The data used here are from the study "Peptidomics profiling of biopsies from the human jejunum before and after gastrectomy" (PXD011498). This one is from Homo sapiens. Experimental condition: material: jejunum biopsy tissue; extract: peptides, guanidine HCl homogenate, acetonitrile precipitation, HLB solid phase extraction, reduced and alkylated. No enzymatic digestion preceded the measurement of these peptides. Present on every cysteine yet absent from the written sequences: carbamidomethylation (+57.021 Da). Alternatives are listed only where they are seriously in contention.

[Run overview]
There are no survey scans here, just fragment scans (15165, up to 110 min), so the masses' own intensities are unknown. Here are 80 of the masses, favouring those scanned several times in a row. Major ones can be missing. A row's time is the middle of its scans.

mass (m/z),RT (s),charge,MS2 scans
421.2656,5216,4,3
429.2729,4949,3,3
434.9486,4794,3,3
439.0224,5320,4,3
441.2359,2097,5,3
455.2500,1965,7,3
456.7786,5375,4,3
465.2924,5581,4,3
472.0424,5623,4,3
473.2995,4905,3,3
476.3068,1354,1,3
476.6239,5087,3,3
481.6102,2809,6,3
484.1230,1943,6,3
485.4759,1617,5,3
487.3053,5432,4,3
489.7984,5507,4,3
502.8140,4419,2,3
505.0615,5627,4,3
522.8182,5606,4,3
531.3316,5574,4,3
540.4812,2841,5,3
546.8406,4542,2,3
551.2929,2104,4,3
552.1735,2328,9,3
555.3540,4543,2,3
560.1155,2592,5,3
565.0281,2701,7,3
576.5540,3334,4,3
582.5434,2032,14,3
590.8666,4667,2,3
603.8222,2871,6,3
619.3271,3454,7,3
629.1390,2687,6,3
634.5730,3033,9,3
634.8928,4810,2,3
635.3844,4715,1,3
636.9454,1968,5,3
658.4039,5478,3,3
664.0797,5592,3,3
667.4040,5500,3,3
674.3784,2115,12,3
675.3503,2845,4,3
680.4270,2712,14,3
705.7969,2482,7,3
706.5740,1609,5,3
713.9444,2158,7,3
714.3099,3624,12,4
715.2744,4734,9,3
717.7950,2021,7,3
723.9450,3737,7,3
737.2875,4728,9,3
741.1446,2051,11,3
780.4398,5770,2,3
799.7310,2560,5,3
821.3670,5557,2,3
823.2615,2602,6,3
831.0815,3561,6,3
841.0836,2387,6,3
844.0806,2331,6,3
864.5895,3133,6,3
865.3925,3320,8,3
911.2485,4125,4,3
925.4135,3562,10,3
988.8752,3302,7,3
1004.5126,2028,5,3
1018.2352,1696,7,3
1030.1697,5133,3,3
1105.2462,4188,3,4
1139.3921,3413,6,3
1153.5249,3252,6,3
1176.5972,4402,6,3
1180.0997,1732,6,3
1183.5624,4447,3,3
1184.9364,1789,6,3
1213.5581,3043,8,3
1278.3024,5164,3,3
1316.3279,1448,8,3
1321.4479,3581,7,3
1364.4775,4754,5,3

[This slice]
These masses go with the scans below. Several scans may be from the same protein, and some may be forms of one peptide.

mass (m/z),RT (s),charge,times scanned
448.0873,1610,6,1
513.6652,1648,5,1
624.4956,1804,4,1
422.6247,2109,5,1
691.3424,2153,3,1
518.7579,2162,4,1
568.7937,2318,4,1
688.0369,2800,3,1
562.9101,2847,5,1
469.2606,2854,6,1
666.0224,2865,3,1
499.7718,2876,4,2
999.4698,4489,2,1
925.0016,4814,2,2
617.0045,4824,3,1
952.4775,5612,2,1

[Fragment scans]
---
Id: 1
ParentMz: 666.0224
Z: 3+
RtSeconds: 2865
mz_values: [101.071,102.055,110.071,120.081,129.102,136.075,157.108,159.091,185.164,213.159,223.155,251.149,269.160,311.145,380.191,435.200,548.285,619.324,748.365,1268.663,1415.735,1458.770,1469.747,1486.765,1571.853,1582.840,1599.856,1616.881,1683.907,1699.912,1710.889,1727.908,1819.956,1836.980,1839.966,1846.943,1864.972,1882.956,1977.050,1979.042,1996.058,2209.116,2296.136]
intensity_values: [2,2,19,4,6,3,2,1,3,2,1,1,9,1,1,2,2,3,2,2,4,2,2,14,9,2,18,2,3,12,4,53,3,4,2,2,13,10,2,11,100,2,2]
Matched peaks:
m/z 101.071: imm. Q
m/z 110.071: imm. H
m/z 120.081: imm. F
m/z 159.091: imm. W
m/z 251.149: y2-H2O
m/z 269.160: y2
m/z 380.191: y3-NH3
m/z 1268.663: b10
m/z 1415.735: b11
m/z 1458.770: a12
m/z 1469.747: b12-NH3
m/z 1486.765: b12
m/z 1571.853: a13
m/z 1582.840: b13-NH3
m/z 1599.856: b13
m/z 1699.912: a14
m/z 1710.889: b14-NH3
m/z 1727.908: b14
m/z 1836.980: a15
m/z 1839.966: y15
m/z 1846.943: b15-H2O
m/z 1864.972: b15
m/z 1996.058: parent
Top candidate: RPPQFTRAQWFAIQHI
Match confidence: probable, 90%
Protein: Eosinophil cationic protein (RNASE3, P12724)

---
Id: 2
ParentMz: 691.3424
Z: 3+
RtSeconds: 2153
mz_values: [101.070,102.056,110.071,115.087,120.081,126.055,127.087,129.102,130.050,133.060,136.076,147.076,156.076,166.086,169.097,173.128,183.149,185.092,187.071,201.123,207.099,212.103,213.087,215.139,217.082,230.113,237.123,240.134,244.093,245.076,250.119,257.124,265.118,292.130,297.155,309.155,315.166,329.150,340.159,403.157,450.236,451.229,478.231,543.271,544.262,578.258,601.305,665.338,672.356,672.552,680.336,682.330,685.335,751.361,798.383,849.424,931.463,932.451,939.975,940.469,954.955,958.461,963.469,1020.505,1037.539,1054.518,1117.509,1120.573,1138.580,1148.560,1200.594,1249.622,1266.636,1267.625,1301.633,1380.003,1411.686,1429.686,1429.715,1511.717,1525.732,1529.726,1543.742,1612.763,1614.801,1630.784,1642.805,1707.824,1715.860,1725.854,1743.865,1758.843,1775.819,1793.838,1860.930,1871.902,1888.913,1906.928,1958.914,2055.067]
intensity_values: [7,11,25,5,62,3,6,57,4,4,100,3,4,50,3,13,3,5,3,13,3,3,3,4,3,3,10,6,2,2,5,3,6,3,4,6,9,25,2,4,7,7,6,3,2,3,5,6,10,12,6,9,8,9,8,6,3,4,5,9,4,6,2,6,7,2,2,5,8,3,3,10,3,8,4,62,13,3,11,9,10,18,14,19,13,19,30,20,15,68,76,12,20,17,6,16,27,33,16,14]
Matched peaks:
m/z 101.070: imm. Q
m/z 102.056: imm. E
m/z 110.071: imm. H
m/z 120.081: imm. F
m/z 136.076: imm. Y
m/z 166.086: y1
m/z 173.128: a2
m/z 201.123: b2
m/z 212.103: int. QT-H2O
m/z 215.139: int. LT
m/z 217.082: int. DE-CO
m/z 230.113: int. QT
m/z 237.123: int. TY-CO
m/z 245.076: int. DE
m/z 265.118: int. TY
m/z 292.130: int. YQ
m/z 297.155: b3-H2O
m/z 315.166: b3
m/z 329.150: y2
m/z 450.236: a4
m/z 478.231: b4
m/z 543.271: y4
m/z 685.335: parent-H2O 3+
m/z 931.463: b8-H2O
m/z 932.451: b8-NH3
m/z 1020.505: b9
m/z 1511.717: b13-H2O
m/z 1529.726: b13
m/z 1642.805: b14
m/z 1715.860: a15
m/z 1725.854: b15-H2O
m/z 1743.865: b15
m/z 1871.902: y15
m/z 1888.913: b16-H2O
m/z 1906.928: b16
m/z 1958.914: y16
Top candidate: LSNYQTNKAKHDELTYF
Match confidence: secure, 99%
Protein: Cystatin-B (CSTB, P04080)

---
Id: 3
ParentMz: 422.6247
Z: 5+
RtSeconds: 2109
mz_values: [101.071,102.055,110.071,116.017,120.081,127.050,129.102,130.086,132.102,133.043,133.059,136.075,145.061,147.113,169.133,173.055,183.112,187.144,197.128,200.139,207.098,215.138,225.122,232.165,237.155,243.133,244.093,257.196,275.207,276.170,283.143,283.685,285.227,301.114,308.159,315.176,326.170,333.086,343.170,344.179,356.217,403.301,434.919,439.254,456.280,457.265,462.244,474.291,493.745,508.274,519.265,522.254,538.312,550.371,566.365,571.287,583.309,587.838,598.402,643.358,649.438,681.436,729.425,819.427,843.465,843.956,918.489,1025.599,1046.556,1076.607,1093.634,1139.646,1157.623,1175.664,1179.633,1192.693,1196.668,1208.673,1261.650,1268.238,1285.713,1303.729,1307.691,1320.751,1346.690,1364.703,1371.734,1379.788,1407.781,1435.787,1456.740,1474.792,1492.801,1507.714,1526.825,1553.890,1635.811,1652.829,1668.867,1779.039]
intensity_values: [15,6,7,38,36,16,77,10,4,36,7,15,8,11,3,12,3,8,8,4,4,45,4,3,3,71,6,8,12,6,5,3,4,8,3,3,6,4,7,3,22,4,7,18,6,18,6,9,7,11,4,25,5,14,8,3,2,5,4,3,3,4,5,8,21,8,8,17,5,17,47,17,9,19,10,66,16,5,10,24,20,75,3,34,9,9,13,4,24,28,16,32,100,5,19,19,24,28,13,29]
Matched peaks:
m/z 101.071: imm. Q
m/z 102.055: imm. E
m/z 120.081: imm. F
m/z 129.102: y1-H2O
m/z 130.086: y1-NH3
m/z 133.043: imm. C(cam)
m/z 145.061: int. GD-CO
m/z 147.113: y1
m/z 173.055: int. GD
m/z 215.138: a2
m/z 225.122: b2-H2O
m/z 243.133: b2
m/z 244.093: int. DQ
m/z 257.196: y2-H2O
m/z 275.207: y2
m/z 276.170: int. FK
m/z 301.114: int. GDQ
m/z 326.170: int. ELT-H2O
m/z 333.086: int. CGD
m/z 344.179: int. ELT
m/z 356.217: b3
m/z 403.301: y3
m/z 439.254: b4-H2O
m/z 457.265: b4
m/z 550.371: y4
m/z 649.438: y5
m/z 1076.607: y8-NH3
m/z 1093.634: y8
m/z 1175.664: y9-NH3
m/z 1192.693: y9
m/z 1303.729: y10-NH3
m/z 1320.751: y10
m/z 1435.787: y11
m/z 1474.792: y12-H2O
m/z 1492.801: y12
m/z 1635.811: y13-NH3
m/z 1652.829: y13
Top candidate: LELTCGDQVCRQVFKKK
Match confidence: secure, 99%
Protein: Retinol-binding protein 2 (RBP2, P50120)

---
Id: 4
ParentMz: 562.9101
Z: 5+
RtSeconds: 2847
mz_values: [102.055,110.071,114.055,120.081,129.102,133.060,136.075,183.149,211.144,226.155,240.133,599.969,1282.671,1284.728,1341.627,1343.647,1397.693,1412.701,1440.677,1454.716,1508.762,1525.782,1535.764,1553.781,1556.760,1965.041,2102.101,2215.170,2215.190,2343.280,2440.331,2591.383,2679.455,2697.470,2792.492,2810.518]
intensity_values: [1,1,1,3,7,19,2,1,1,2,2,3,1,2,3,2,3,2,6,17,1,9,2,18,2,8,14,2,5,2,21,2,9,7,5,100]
Matched peaks:
m/z 102.055: imm. E
m/z 110.071: imm. H
m/z 114.055: b1
m/z 136.075: imm. Y
m/z 1284.728: y21 2+
m/z 1965.041: y16
m/z 2102.101: y17
m/z 2215.190: y18
m/z 2343.280: y19
m/z 2440.331: y20
m/z 2679.455: y22-H2O
m/z 2697.470: y22
m/z 2810.518: parent
Top candidate: (ac)-AEKPKLHYSNIRGRMESIRWLLA
Match confidence: probable, 90%
Protein: Glutathione S-transferase A2 (GSTA2, P09210)

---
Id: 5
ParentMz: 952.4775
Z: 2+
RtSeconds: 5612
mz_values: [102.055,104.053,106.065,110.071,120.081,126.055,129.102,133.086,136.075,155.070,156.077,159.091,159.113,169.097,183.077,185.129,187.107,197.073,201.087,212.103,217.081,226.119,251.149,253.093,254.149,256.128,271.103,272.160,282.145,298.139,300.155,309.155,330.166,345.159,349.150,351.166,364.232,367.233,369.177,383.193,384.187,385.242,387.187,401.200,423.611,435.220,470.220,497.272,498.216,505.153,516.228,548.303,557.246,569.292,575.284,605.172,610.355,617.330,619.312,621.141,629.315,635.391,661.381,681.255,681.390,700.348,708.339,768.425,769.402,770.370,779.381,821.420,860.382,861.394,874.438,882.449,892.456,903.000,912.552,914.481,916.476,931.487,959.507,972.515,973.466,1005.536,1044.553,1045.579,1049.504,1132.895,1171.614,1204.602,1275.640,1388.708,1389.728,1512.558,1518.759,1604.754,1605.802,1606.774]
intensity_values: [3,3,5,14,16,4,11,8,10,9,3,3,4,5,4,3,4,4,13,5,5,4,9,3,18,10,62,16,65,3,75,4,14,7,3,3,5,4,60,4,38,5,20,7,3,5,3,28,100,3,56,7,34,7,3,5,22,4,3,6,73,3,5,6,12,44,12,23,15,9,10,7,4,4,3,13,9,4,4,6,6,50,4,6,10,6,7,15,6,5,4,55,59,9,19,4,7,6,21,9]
Matched peaks:
m/z 102.055: imm. E
m/z 110.071: imm. H
m/z 136.075: imm. Y
m/z 159.113: int. SV-CO
m/z 169.097: int. SV-H2O
m/z 183.077: b2-H2O
m/z 185.129: int. LA
m/z 187.107: int. SV
m/z 201.087: b2
m/z 217.081: int. SE
m/z 251.149: int. LH
m/z 253.093: y2-H2O
m/z 271.103: y2
m/z 272.160: a3
m/z 282.145: b3-H2O
m/z 300.155: b3
m/z 330.166: int. SEL
m/z 345.159: int. LAC
m/z 364.232: int. ILH
m/z 369.177: b4-H2O
m/z 384.187: y3
m/z 385.242: int. SALI
m/z 387.187: b4
m/z 401.200: int. SELA
m/z 435.220: int. IYSA
m/z 497.272: y4
m/z 498.216: b5-H2O
m/z 516.228: b5
m/z 610.355: y5
m/z 629.315: b6
m/z 681.390: y6
m/z 700.348: b7
m/z 768.425: y7
m/z 860.382: b8
m/z 931.487: y8
m/z 973.466: b9
m/z 1204.602: y10
m/z 1275.640: y11
Top candidate: (ac)-ASVSELACIYSALILHD
Match confidence: secure, 99%
Protein: Large ribosomal subunit protein P1 (RPLP1, P05386)

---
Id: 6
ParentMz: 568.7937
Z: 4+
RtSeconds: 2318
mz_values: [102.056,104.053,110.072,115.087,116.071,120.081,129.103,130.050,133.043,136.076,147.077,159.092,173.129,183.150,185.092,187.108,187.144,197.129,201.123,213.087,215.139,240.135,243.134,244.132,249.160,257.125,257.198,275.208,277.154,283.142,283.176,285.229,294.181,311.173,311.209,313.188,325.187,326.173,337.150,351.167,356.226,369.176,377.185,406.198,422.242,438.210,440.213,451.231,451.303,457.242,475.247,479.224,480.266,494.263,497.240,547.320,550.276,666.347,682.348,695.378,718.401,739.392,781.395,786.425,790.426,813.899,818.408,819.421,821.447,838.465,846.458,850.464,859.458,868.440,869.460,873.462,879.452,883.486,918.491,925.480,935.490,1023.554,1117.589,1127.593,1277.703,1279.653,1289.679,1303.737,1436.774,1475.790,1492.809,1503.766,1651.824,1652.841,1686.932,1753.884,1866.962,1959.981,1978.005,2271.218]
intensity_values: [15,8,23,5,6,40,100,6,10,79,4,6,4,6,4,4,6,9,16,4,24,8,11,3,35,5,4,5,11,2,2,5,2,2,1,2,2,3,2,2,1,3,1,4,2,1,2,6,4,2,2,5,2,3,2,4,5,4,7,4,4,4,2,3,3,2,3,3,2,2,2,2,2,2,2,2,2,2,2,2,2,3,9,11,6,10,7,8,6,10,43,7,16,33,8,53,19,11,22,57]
Against scan 3, this peptide measures about 163.06 Da heavier. Recurring here: that scan's y2, y12 and y13. Shifted by that mass: scan 3's b2 to 406.198 (b3 here).
Matched peaks:
m/z 102.056: imm. E
m/z 120.081: imm. F
m/z 129.103: y1-H2O
m/z 133.043: imm. C(cam)
m/z 136.076: imm. Y
m/z 187.144: int. LT-CO
m/z 197.129: int. LT-H2O
m/z 215.139: int. LT
m/z 243.134: int. LE
m/z 249.160: a2
m/z 257.198: y2-H2O
m/z 275.208: y2
m/z 277.154: b2
m/z 406.198: b3
m/z 547.320: y8 2+
m/z 718.401: y11 2+
m/z 818.408: y13-NH3 2+
m/z 868.440: y14-H2O 2+
m/z 925.480: y15-NH3 2+
m/z 1303.737: y10-NH3
m/z 1475.790: y12-NH3
m/z 1492.809: y12
m/z 1652.841: y13
m/z 1753.884: y14
m/z 1866.962: y15
m/z 1978.005: y16-H2O
Top candidate: YLELTCGDQVCRQVFKKK
Match confidence: probable, 90%
Protein: Retinol-binding protein 2 (RBP2, P50120)

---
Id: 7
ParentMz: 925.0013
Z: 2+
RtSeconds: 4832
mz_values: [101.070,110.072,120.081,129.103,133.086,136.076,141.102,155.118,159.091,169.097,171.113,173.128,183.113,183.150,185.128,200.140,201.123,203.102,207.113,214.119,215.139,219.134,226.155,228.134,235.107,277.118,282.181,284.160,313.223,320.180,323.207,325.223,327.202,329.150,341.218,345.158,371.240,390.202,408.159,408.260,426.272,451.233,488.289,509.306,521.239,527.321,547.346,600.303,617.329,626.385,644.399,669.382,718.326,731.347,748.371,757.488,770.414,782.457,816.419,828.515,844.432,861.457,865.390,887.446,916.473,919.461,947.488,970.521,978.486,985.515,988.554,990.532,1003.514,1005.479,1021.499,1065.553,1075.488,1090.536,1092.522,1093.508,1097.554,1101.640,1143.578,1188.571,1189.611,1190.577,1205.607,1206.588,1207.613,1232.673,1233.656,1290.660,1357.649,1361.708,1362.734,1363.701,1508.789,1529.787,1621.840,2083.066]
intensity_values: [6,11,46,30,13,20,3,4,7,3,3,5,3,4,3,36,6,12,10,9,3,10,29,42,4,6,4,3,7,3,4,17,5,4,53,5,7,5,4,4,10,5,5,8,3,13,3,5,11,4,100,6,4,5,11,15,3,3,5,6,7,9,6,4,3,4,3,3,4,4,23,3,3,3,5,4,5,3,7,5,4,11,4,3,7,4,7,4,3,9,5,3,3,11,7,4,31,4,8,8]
Matched peaks:
m/z 120.081: imm. F
m/z 185.128: int. AL
m/z 200.140: a2
m/z 201.123: y2-H2O
m/z 203.102: int. TT
m/z 219.134: y2
m/z 226.155: int. PK
m/z 228.134: b2
m/z 277.118: int. FE
m/z 282.181: int. ALP
m/z 313.223: a3
m/z 320.180: y3
m/z 323.207: b3-H2O
m/z 325.223: int. PKV
m/z 341.218: b3
m/z 345.158: int. LCA
m/z 390.202: int. LFE
m/z 408.159: int. FEM
m/z 426.272: int. PKVT
m/z 488.289: b4
m/z 521.239: int. LFEM
m/z 527.321: int. PKVTT
m/z 547.346: y5
m/z 600.303: b5-NH3
m/z 617.329: b5
m/z 626.385: y6-H2O
m/z 644.399: y6
m/z 731.347: b6-NH3
m/z 748.371: b6
m/z 757.488: y7
m/z 828.515: y8
m/z 844.432: b7-NH3
m/z 861.457: b7
m/z 988.554: y9
m/z 1021.499: b8
m/z 1075.488: b9-NH3
m/z 1092.522: b9
m/z 1101.640: y10
m/z 1188.571: b10-NH3
m/z 1205.607: b10
m/z 1232.673: y11
m/z 1361.708: y12
m/z 1508.789: y13
Top candidate: NLLFEMLCALPKVTTV
Match confidence: secure, 99%
Protein: Guanidino acid hydrolase, mitochondrial (AGMAT, Q9BSE5)

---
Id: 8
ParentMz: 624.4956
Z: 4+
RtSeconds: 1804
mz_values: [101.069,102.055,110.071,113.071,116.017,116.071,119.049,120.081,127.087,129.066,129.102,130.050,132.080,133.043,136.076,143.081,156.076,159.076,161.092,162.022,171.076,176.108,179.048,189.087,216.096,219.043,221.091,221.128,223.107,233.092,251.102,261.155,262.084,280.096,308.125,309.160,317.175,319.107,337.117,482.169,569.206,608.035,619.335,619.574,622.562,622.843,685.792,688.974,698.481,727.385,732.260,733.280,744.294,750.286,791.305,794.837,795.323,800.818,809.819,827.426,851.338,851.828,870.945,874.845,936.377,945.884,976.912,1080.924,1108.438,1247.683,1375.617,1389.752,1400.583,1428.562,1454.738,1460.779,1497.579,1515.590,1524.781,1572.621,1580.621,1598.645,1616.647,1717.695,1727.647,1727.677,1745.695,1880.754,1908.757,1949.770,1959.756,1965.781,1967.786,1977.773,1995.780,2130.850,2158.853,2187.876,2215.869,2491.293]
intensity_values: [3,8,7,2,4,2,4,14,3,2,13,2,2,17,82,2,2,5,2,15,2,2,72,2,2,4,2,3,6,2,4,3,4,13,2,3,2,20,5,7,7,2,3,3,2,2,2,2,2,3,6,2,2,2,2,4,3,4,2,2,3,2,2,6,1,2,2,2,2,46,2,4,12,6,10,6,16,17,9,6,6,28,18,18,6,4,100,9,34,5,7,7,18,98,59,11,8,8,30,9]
Matched peaks:
m/z 102.055: imm. E
m/z 110.071: imm. H
m/z 120.081: imm. F
m/z 133.043: imm. C(cam)
m/z 136.076: imm. Y
m/z 159.076: int. GT
m/z 161.092: int. ST-CO
m/z 171.076: int. ST-H2O
m/z 179.048: y1
m/z 189.087: int. ST
m/z 221.091: int. YG
m/z 221.128: a2
m/z 223.107: int. YS-CO
m/z 233.092: int. YS-H2O
m/z 251.102: int. YS
m/z 262.084: y2-H2O
m/z 280.096: y2
m/z 308.125: int. SYG
m/z 319.107: y3-H2O
m/z 337.117: y3
m/z 482.169: y4-H2O
m/z 569.206: y5-H2O
m/z 732.260: y6-H2O
m/z 945.884: b14-H2O 2+
m/z 1108.438: b17 2+
m/z 1400.583: a10
m/z 1428.562: b10
m/z 1497.579: b11-H2O
m/z 1515.590: b11
m/z 1598.645: b12-H2O
m/z 1616.647: b12
m/z 1717.695: a13
m/z 1727.677: b13-H2O
m/z 1745.695: b13
m/z 1880.754: a14
m/z 1908.757: b14
m/z 1949.770: y15
m/z 1967.786: a15
m/z 1977.773: b15-H2O
m/z 1995.780: b15
m/z 2130.850: a16
m/z 2158.853: b16
m/z 2187.876: a17
m/z 2215.869: b17
Top candidate: FTCHCRRSCYSTEYSYGTC
Match confidence: secure, 99%
Protein: Defensin-6 (DEFA6, Q01524)

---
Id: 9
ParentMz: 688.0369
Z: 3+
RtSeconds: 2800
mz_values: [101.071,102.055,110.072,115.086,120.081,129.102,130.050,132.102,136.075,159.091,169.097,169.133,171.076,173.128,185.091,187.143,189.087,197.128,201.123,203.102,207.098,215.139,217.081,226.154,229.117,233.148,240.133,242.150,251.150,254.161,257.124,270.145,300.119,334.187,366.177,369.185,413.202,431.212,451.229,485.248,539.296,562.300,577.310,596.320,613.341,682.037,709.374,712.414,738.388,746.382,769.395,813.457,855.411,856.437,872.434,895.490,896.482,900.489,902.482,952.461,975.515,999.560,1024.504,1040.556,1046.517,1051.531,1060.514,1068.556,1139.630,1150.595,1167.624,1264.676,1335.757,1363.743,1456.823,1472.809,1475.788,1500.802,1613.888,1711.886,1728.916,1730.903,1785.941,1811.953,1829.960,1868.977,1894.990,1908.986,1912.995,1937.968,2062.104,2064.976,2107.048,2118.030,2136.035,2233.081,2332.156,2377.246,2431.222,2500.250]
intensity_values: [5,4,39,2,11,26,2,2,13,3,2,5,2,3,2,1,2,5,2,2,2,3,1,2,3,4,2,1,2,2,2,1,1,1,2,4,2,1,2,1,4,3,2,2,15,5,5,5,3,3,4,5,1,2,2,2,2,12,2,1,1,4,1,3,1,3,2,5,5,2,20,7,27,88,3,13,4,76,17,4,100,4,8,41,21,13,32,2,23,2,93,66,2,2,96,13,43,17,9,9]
Matched peaks:
m/z 110.072: imm. H
m/z 132.102: y1
m/z 136.075: imm. Y
m/z 169.133: int. PV-CO
m/z 185.091: int. SP
m/z 189.087: int. DT-CO
m/z 197.128: int. PV
m/z 201.123: int. LD-CO
m/z 203.102: int. TT
m/z 215.139: y2-H2O
m/z 217.081: int. DT
m/z 229.117: int. LD
m/z 233.148: y2
m/z 251.150: int. HL
m/z 254.161: b2
m/z 300.119: int. DSP
m/z 334.187: int. PVH
m/z 366.177: int. HLD
m/z 369.185: b3
m/z 431.212: y4-H2O
m/z 485.248: b8 2+
m/z 562.300: int. PVHLD
m/z 613.341: int. PRYPV
m/z 682.037: parent-H2O 3+
m/z 709.374: b6
m/z 712.414: int. PRYPVV
m/z 855.411: b7-NH3
m/z 872.434: b7
m/z 895.490: y8
m/z 952.461: b8-NH3
m/z 1040.556: a9
m/z 1051.531: b9-NH3
m/z 1068.556: b9
m/z 1139.630: a10
m/z 1150.595: b10-NH3
m/z 1167.624: b10
m/z 1264.676: b11
m/z 1335.757: a12
m/z 1363.743: b12
m/z 1472.809: a13
m/z 1500.802: b13
m/z 1613.888: b14
m/z 1711.886: b15-NH3
m/z 1728.916: b15
m/z 1811.953: b16-H2O
m/z 1829.960: b16
m/z 1912.995: b17-H2O
m/z 2062.104: parent
Top candidate: PRDSPRYPVVPVHLDTTI
Match confidence: probable, 90%
Protein: Eosinophil cationic protein (RNASE3, P12724)

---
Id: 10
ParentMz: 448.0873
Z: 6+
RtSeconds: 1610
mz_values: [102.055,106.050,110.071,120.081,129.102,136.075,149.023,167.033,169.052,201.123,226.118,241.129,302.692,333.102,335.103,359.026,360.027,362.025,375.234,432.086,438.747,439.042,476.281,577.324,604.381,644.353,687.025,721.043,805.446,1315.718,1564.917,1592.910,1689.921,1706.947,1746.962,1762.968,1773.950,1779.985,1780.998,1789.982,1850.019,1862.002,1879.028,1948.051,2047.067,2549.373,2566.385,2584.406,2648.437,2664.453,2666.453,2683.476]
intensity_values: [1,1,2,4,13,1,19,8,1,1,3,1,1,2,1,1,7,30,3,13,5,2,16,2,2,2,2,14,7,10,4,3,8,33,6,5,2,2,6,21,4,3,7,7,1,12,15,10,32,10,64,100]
Matched peaks:
m/z 106.050: y1
m/z 136.075: imm. Y
m/z 201.123: y2-H2O
m/z 302.692: y5 2+
m/z 375.234: y3
m/z 438.747: y8 2+
m/z 476.281: y4
m/z 604.381: y5
m/z 805.446: y7
m/z 1564.917: a12
m/z 1592.910: b12
m/z 1689.921: b13-NH3
m/z 1706.947: b13
m/z 1789.982: b14-H2O
m/z 1862.002: b15-NH3
m/z 1879.028: b15
m/z 1948.051: b16-H2O
m/z 2566.385: y21-H2O
m/z 2584.406: y21
m/z 2683.476: parent
Top candidate: VQRLTYRRRLSYNTASNKTRLS
Match confidence: probable, 90%
Protein: Large ribosomal subunit protein eL34 (RPL34, P49207)

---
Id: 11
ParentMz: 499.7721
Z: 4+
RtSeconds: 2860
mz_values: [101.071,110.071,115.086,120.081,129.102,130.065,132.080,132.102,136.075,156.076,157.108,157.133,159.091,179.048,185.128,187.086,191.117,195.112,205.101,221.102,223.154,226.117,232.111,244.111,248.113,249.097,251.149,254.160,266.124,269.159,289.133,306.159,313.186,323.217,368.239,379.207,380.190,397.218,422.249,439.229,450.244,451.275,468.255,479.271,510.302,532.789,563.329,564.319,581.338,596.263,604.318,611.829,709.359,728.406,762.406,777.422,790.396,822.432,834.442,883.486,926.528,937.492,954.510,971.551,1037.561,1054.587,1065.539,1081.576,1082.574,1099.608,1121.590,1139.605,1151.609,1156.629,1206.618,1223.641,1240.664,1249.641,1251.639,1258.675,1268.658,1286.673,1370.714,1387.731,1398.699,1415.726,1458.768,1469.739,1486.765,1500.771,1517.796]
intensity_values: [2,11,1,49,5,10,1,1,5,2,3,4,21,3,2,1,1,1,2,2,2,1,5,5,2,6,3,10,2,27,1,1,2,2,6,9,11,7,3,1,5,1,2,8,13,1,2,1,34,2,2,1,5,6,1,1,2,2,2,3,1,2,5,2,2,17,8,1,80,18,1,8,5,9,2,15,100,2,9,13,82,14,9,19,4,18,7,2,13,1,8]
Same neutral mass as scan 1, in a different charge state and at about the same time. The peaks in common include scan 1's b10, b11, b12 and y2.
Matched peaks:
m/z 101.071: imm. Q
m/z 110.071: imm. H
m/z 120.081: imm. F
m/z 132.102: y1
m/z 157.133: int. AI-CO
m/z 159.091: imm. W
m/z 185.128: int. AI
m/z 195.112: int. PP
m/z 226.117: int. PQ
m/z 251.149: y2-H2O
m/z 254.160: b2
m/z 266.124: int. QH
m/z 269.159: y2
m/z 313.186: int. AIQ
m/z 323.217: a3
m/z 379.207: y3-H2O
m/z 380.190: y3-NH3
m/z 397.218: y3
m/z 450.244: int. AIQH
m/z 451.275: a4
m/z 479.271: b4
m/z 510.302: y4
m/z 532.789: b9-H2O 2+
m/z 581.338: y5
m/z 728.406: y6
m/z 883.486: b7
m/z 937.492: b8-NH3
m/z 1054.587: a9
m/z 1082.574: b9
m/z 1240.664: a10
m/z 1251.639: b10-NH3
m/z 1268.658: b10
m/z 1370.714: y11
m/z 1387.731: a11
m/z 1398.699: b11-NH3
m/z 1415.726: b11
m/z 1458.768: a12
m/z 1469.739: b12-NH3
m/z 1486.765: b12
m/z 1500.771: y12-NH3
m/z 1517.796: y12
Top candidate: RPPQFTRAQWFAIQHI
Match confidence: secure, 99%
Protein: Eosinophil cationic protein (RNASE3, P12724)

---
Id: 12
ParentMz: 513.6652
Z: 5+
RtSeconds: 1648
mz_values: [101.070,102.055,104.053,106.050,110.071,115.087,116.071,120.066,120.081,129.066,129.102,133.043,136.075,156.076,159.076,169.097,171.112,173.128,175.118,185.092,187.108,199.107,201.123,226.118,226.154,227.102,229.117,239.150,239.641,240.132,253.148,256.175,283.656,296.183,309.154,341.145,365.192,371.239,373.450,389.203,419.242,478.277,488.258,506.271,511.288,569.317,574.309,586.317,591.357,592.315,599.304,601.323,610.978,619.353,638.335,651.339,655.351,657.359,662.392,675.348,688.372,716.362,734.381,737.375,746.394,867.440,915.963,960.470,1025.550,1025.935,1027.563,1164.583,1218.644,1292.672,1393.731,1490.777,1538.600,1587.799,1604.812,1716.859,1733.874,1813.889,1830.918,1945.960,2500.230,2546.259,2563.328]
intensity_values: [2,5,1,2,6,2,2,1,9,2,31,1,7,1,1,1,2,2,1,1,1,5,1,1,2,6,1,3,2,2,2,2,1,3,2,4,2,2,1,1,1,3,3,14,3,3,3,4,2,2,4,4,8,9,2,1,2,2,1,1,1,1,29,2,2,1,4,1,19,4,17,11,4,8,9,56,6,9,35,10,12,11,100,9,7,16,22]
Matched peaks:
m/z 102.055: imm. E
m/z 120.081: b2-NH3 2+
m/z 133.043: imm. C(cam)
m/z 136.075: imm. Y
m/z 171.112: int. PT-CO
m/z 173.128: int. SL-CO
m/z 175.118: y1
m/z 199.107: int. PT
m/z 201.123: int. SL
m/z 227.102: int. PE
m/z 229.117: int. LD
m/z 239.150: b2-NH3
m/z 256.175: b2
m/z 341.145: int. PEN
m/z 419.242: b3
m/z 478.277: a4
m/z 488.258: b4-H2O
m/z 506.271: b4
m/z 591.357: a5
m/z 610.978: y16 3+
m/z 619.353: b5
m/z 638.335: y11-NH3 2+
m/z 688.372: y12-H2O 2+
m/z 716.362: b6-H2O
m/z 734.381: b6
m/z 737.375: y13-NH3 2+
m/z 867.440: y15 2+
m/z 915.963: y16 2+
m/z 960.470: b8
m/z 1164.583: y10
m/z 1292.672: y11
m/z 1393.731: y12
m/z 1490.777: y13
m/z 1587.799: y14-NH3
m/z 1604.812: y14
m/z 1716.859: y15-NH3
m/z 1733.874: y15
m/z 1813.889: y16-NH3
m/z 1830.918: y16
m/z 1945.960: y17
Top candidate: VRYSLDPENPTKSCKSRGSNLR
Match confidence: secure, 99%
Protein: Large ribosomal subunit protein uL22 (RPL17, P18621)

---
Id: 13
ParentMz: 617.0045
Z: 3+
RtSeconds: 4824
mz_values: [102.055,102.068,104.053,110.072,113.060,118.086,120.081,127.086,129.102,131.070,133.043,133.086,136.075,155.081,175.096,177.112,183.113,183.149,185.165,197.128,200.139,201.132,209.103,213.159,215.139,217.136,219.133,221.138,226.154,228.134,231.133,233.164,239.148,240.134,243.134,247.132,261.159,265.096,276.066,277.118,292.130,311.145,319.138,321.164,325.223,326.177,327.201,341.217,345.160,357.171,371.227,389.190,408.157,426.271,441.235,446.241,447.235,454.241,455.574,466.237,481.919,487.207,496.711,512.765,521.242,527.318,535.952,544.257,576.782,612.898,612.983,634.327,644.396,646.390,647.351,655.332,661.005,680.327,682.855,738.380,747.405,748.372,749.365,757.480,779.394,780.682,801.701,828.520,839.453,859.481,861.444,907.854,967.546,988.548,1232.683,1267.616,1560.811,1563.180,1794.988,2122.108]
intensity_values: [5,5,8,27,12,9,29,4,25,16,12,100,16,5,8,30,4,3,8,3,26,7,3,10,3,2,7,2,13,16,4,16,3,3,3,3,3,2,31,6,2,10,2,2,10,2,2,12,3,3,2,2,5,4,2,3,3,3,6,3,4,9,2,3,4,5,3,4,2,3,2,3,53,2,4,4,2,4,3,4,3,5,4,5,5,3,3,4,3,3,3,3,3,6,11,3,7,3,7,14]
The same neutral mass as scan 7, in a different charge state and at about the same time. Recurring here: scan 7's b6, b7, y2, y6, y7, y8, y9 and y11.
Matched peaks:
m/z 102.055: imm. E
m/z 104.053: imm. M
m/z 118.086: y1
m/z 120.081: imm. F
m/z 133.043: imm. C(cam)
m/z 200.139: a2
m/z 219.133: y2
m/z 228.134: b2
m/z 325.223: int. PKV
m/z 341.217: b3
m/z 345.160: int. LCA
m/z 408.157: int. FEM
m/z 426.271: int. PKVT
m/z 521.242: int. LFEM
m/z 527.318: int. PKVTT
m/z 644.396: y6
m/z 748.372: b6
m/z 757.480: y7
m/z 828.520: y8
m/z 859.481: y15-NH3 2+
m/z 861.444: b7
m/z 988.548: y9
m/z 1232.683: y11
Top candidate: NLLFEMLCALPKVTTV
Match confidence: secure, 99%
Protein: Guanidino acid hydrolase, mitochondrial (AGMAT, Q9BSE5)

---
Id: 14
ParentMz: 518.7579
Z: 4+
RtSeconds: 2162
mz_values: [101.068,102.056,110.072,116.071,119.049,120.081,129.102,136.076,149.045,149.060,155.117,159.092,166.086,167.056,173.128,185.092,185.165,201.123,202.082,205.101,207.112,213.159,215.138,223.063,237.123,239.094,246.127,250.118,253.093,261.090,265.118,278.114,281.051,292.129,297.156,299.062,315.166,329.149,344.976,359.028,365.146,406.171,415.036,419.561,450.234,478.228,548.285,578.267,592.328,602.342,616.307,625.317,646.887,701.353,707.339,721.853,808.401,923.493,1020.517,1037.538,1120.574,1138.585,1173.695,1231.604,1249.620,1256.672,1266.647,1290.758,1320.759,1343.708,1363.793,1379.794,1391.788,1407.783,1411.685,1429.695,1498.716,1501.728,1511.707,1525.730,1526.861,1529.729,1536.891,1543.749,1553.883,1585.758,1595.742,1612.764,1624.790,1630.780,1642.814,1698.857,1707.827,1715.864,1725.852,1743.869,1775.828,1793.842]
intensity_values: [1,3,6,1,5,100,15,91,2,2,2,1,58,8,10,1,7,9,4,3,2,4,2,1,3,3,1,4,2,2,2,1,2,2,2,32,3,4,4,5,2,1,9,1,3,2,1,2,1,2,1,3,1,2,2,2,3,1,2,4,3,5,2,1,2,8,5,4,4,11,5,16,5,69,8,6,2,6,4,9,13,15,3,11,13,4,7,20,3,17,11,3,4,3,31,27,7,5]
The same neutral mass as scan 2, in a different charge state and at about the same time. The peaks in common include that scan's b3, b4, b9, b13, b14, b15, y1 and y2.
Matched peaks:
m/z 102.056: imm. E
m/z 110.072: imm. H
m/z 120.081: imm. F
m/z 136.076: imm. Y
m/z 166.086: y1
m/z 173.128: a2
m/z 201.123: b2
m/z 202.082: int. SN
m/z 215.138: int. LT
m/z 237.123: int. TY-CO
m/z 250.118: int. NY-CO
m/z 253.093: int. HD
m/z 265.118: int. TY
m/z 278.114: int. NY
m/z 292.129: int. YQ
m/z 297.156: b3-H2O
m/z 315.166: b3
m/z 329.149: y2
m/z 365.146: int. SNY
m/z 406.171: int. NYQ
m/z 450.234: a4
m/z 478.228: b4
m/z 707.339: b6
m/z 1020.517: b9
m/z 1501.728: a13
m/z 1529.729: b13
m/z 1642.814: b14
m/z 1715.864: a15
m/z 1725.852: b15-H2O
m/z 1743.869: b15
Top candidate: LSNYQTNKAKHDELTYF
Match confidence: secure, 99%
Protein: Cystatin-B (CSTB, P04080)

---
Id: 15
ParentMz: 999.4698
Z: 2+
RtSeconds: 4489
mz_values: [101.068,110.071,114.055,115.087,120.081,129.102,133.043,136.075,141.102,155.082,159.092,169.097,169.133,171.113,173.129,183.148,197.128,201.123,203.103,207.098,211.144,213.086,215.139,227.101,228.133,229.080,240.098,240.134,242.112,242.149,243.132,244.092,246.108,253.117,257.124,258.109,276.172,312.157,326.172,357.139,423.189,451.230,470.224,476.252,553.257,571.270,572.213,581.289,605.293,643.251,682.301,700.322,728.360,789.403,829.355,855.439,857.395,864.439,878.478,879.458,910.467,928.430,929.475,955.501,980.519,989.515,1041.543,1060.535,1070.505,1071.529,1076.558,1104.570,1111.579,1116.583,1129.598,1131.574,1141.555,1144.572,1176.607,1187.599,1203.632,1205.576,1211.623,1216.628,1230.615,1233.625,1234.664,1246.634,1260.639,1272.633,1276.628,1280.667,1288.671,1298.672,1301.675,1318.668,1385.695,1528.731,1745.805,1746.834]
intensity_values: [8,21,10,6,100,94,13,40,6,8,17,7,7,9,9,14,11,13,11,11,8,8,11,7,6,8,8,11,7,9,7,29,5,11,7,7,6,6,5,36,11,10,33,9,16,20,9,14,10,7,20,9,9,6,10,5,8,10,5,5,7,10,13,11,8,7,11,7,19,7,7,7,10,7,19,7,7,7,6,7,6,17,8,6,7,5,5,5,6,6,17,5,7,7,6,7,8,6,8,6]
Matched peaks:
m/z 114.055: b1
m/z 120.081: imm. F
m/z 229.080: b2
m/z 253.117: y2
m/z 357.139: b3
m/z 470.224: b4
m/z 476.252: int. AEFK
m/z 553.257: b5-H2O
m/z 571.270: b5
m/z 581.289: y5
m/z 682.301: b6-H2O
m/z 700.322: b6
m/z 728.360: y6
m/z 829.355: b7
m/z 857.395: y7
m/z 928.430: y8
m/z 1041.543: y9
m/z 1070.505: b9
m/z 1141.555: b10
m/z 1528.731: y13
m/z 1745.805: b15
Top candidate: (ac)-ADQLTEEQIAEFKEAFS
Match confidence: secure, 99%
Protein: Calmodulin-1 (CALM1, P0DP23)

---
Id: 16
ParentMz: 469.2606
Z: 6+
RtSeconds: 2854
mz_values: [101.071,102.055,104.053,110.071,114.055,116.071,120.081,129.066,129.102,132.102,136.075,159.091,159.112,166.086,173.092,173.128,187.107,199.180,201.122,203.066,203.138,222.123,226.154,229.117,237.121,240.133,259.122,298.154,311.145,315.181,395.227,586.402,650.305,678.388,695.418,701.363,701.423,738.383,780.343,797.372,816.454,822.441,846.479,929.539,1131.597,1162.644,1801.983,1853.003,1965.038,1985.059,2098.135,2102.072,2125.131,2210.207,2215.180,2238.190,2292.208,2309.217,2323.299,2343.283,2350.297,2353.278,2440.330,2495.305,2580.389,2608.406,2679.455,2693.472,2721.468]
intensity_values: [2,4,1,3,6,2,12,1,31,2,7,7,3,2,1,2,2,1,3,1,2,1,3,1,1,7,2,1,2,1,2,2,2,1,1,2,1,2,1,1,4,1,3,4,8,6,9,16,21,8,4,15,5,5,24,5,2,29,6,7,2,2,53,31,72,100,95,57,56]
The same neutral mass as scan 4, in a different charge state and at about the same time. Recurring here: that scan's b1, y16, y18, y19 and y20.
Matched peaks:
m/z 102.055: imm. E
m/z 104.053: imm. M
m/z 110.071: imm. H
m/z 114.055: b1
m/z 136.075: imm. Y
m/z 159.091: imm. W
m/z 173.128: int. SI-CO
m/z 201.122: int. SI
m/z 203.138: y2
m/z 226.154: int. KP
m/z 701.363: y17 3+
m/z 846.479: b7
m/z 1801.983: y15
m/z 1965.038: y16
m/z 2215.180: y18
m/z 2292.208: b19-NH3
m/z 2309.217: b19
m/z 2343.283: y19
m/z 2440.330: y20
m/z 2495.305: b20
m/z 2580.389: a21
m/z 2608.406: b21
m/z 2679.455: y22-H2O
m/z 2693.472: a22
m/z 2721.468: b22
Top candidate: (ac)-AEKPKLHYSNIRGRMESIRWLLA
Match confidence: secure, 99%
Protein: Glutathione S-transferase A2 (GSTA2, P09210)

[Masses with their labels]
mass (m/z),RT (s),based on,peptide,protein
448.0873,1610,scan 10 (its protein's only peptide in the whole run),VQRLTYRRRLSYNTASNKTRLS,RPL34 (rests on one peptide)
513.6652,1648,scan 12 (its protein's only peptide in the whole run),VRYSLDPENPTKSCKSRGSNLR,RPL17 (rests on one peptide)
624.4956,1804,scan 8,FTCHCRRSCYSTEYSYGTC,DEFA6
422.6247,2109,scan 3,LELTCGDQVCRQVFKKK,RBP2
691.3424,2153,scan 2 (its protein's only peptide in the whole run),LSNYQTNKAKHDELTYF,CSTB (rests on one peptide)
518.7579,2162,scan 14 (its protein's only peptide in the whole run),LSNYQTNKAKHDELTYF,CSTB (rests on one peptide)
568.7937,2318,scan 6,YLELTCGDQVCRQVFKKK,RBP2
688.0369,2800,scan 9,PRDSPRYPVVPVHLDTTI,RNASE3
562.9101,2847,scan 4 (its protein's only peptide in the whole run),(ac)-AEKPKLHYSNIRGRMESIRWLLA,GSTA2 (rests on one peptide)
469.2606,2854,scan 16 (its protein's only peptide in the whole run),(ac)-AEKPKLHYSNIRGRMESIRWLLA,GSTA2 (rests on one peptide)
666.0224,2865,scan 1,RPPQFTRAQWFAIQHI,RNASE3
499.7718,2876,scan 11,RPPQFTRAQWFAIQHI,RNASE3
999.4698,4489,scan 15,(ac)-ADQLTEEQIAEFKEAFS,CALM1
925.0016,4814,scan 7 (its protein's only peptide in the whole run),NLLFEMLCALPKVTTV,AGMAT (rests on one peptide)
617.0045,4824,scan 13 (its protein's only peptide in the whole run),NLLFEMLCALPKVTTV,AGMAT (rests on one peptide)
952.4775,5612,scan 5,(ac)-ASVSELACIYSALILHD,RPLP1

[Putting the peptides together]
- Scans 1, 9 and 11: 2 peptides of Eosinophil cationic protein (RNASE3, P12724). These scans cover residues 28-43 and 143-160 of its 160 residues.
- Scans 3 and 6: 2 peptides of Retinol-binding protein 2 (RBP2, P50120). These scans cover residues 117-134 of its 134 residues.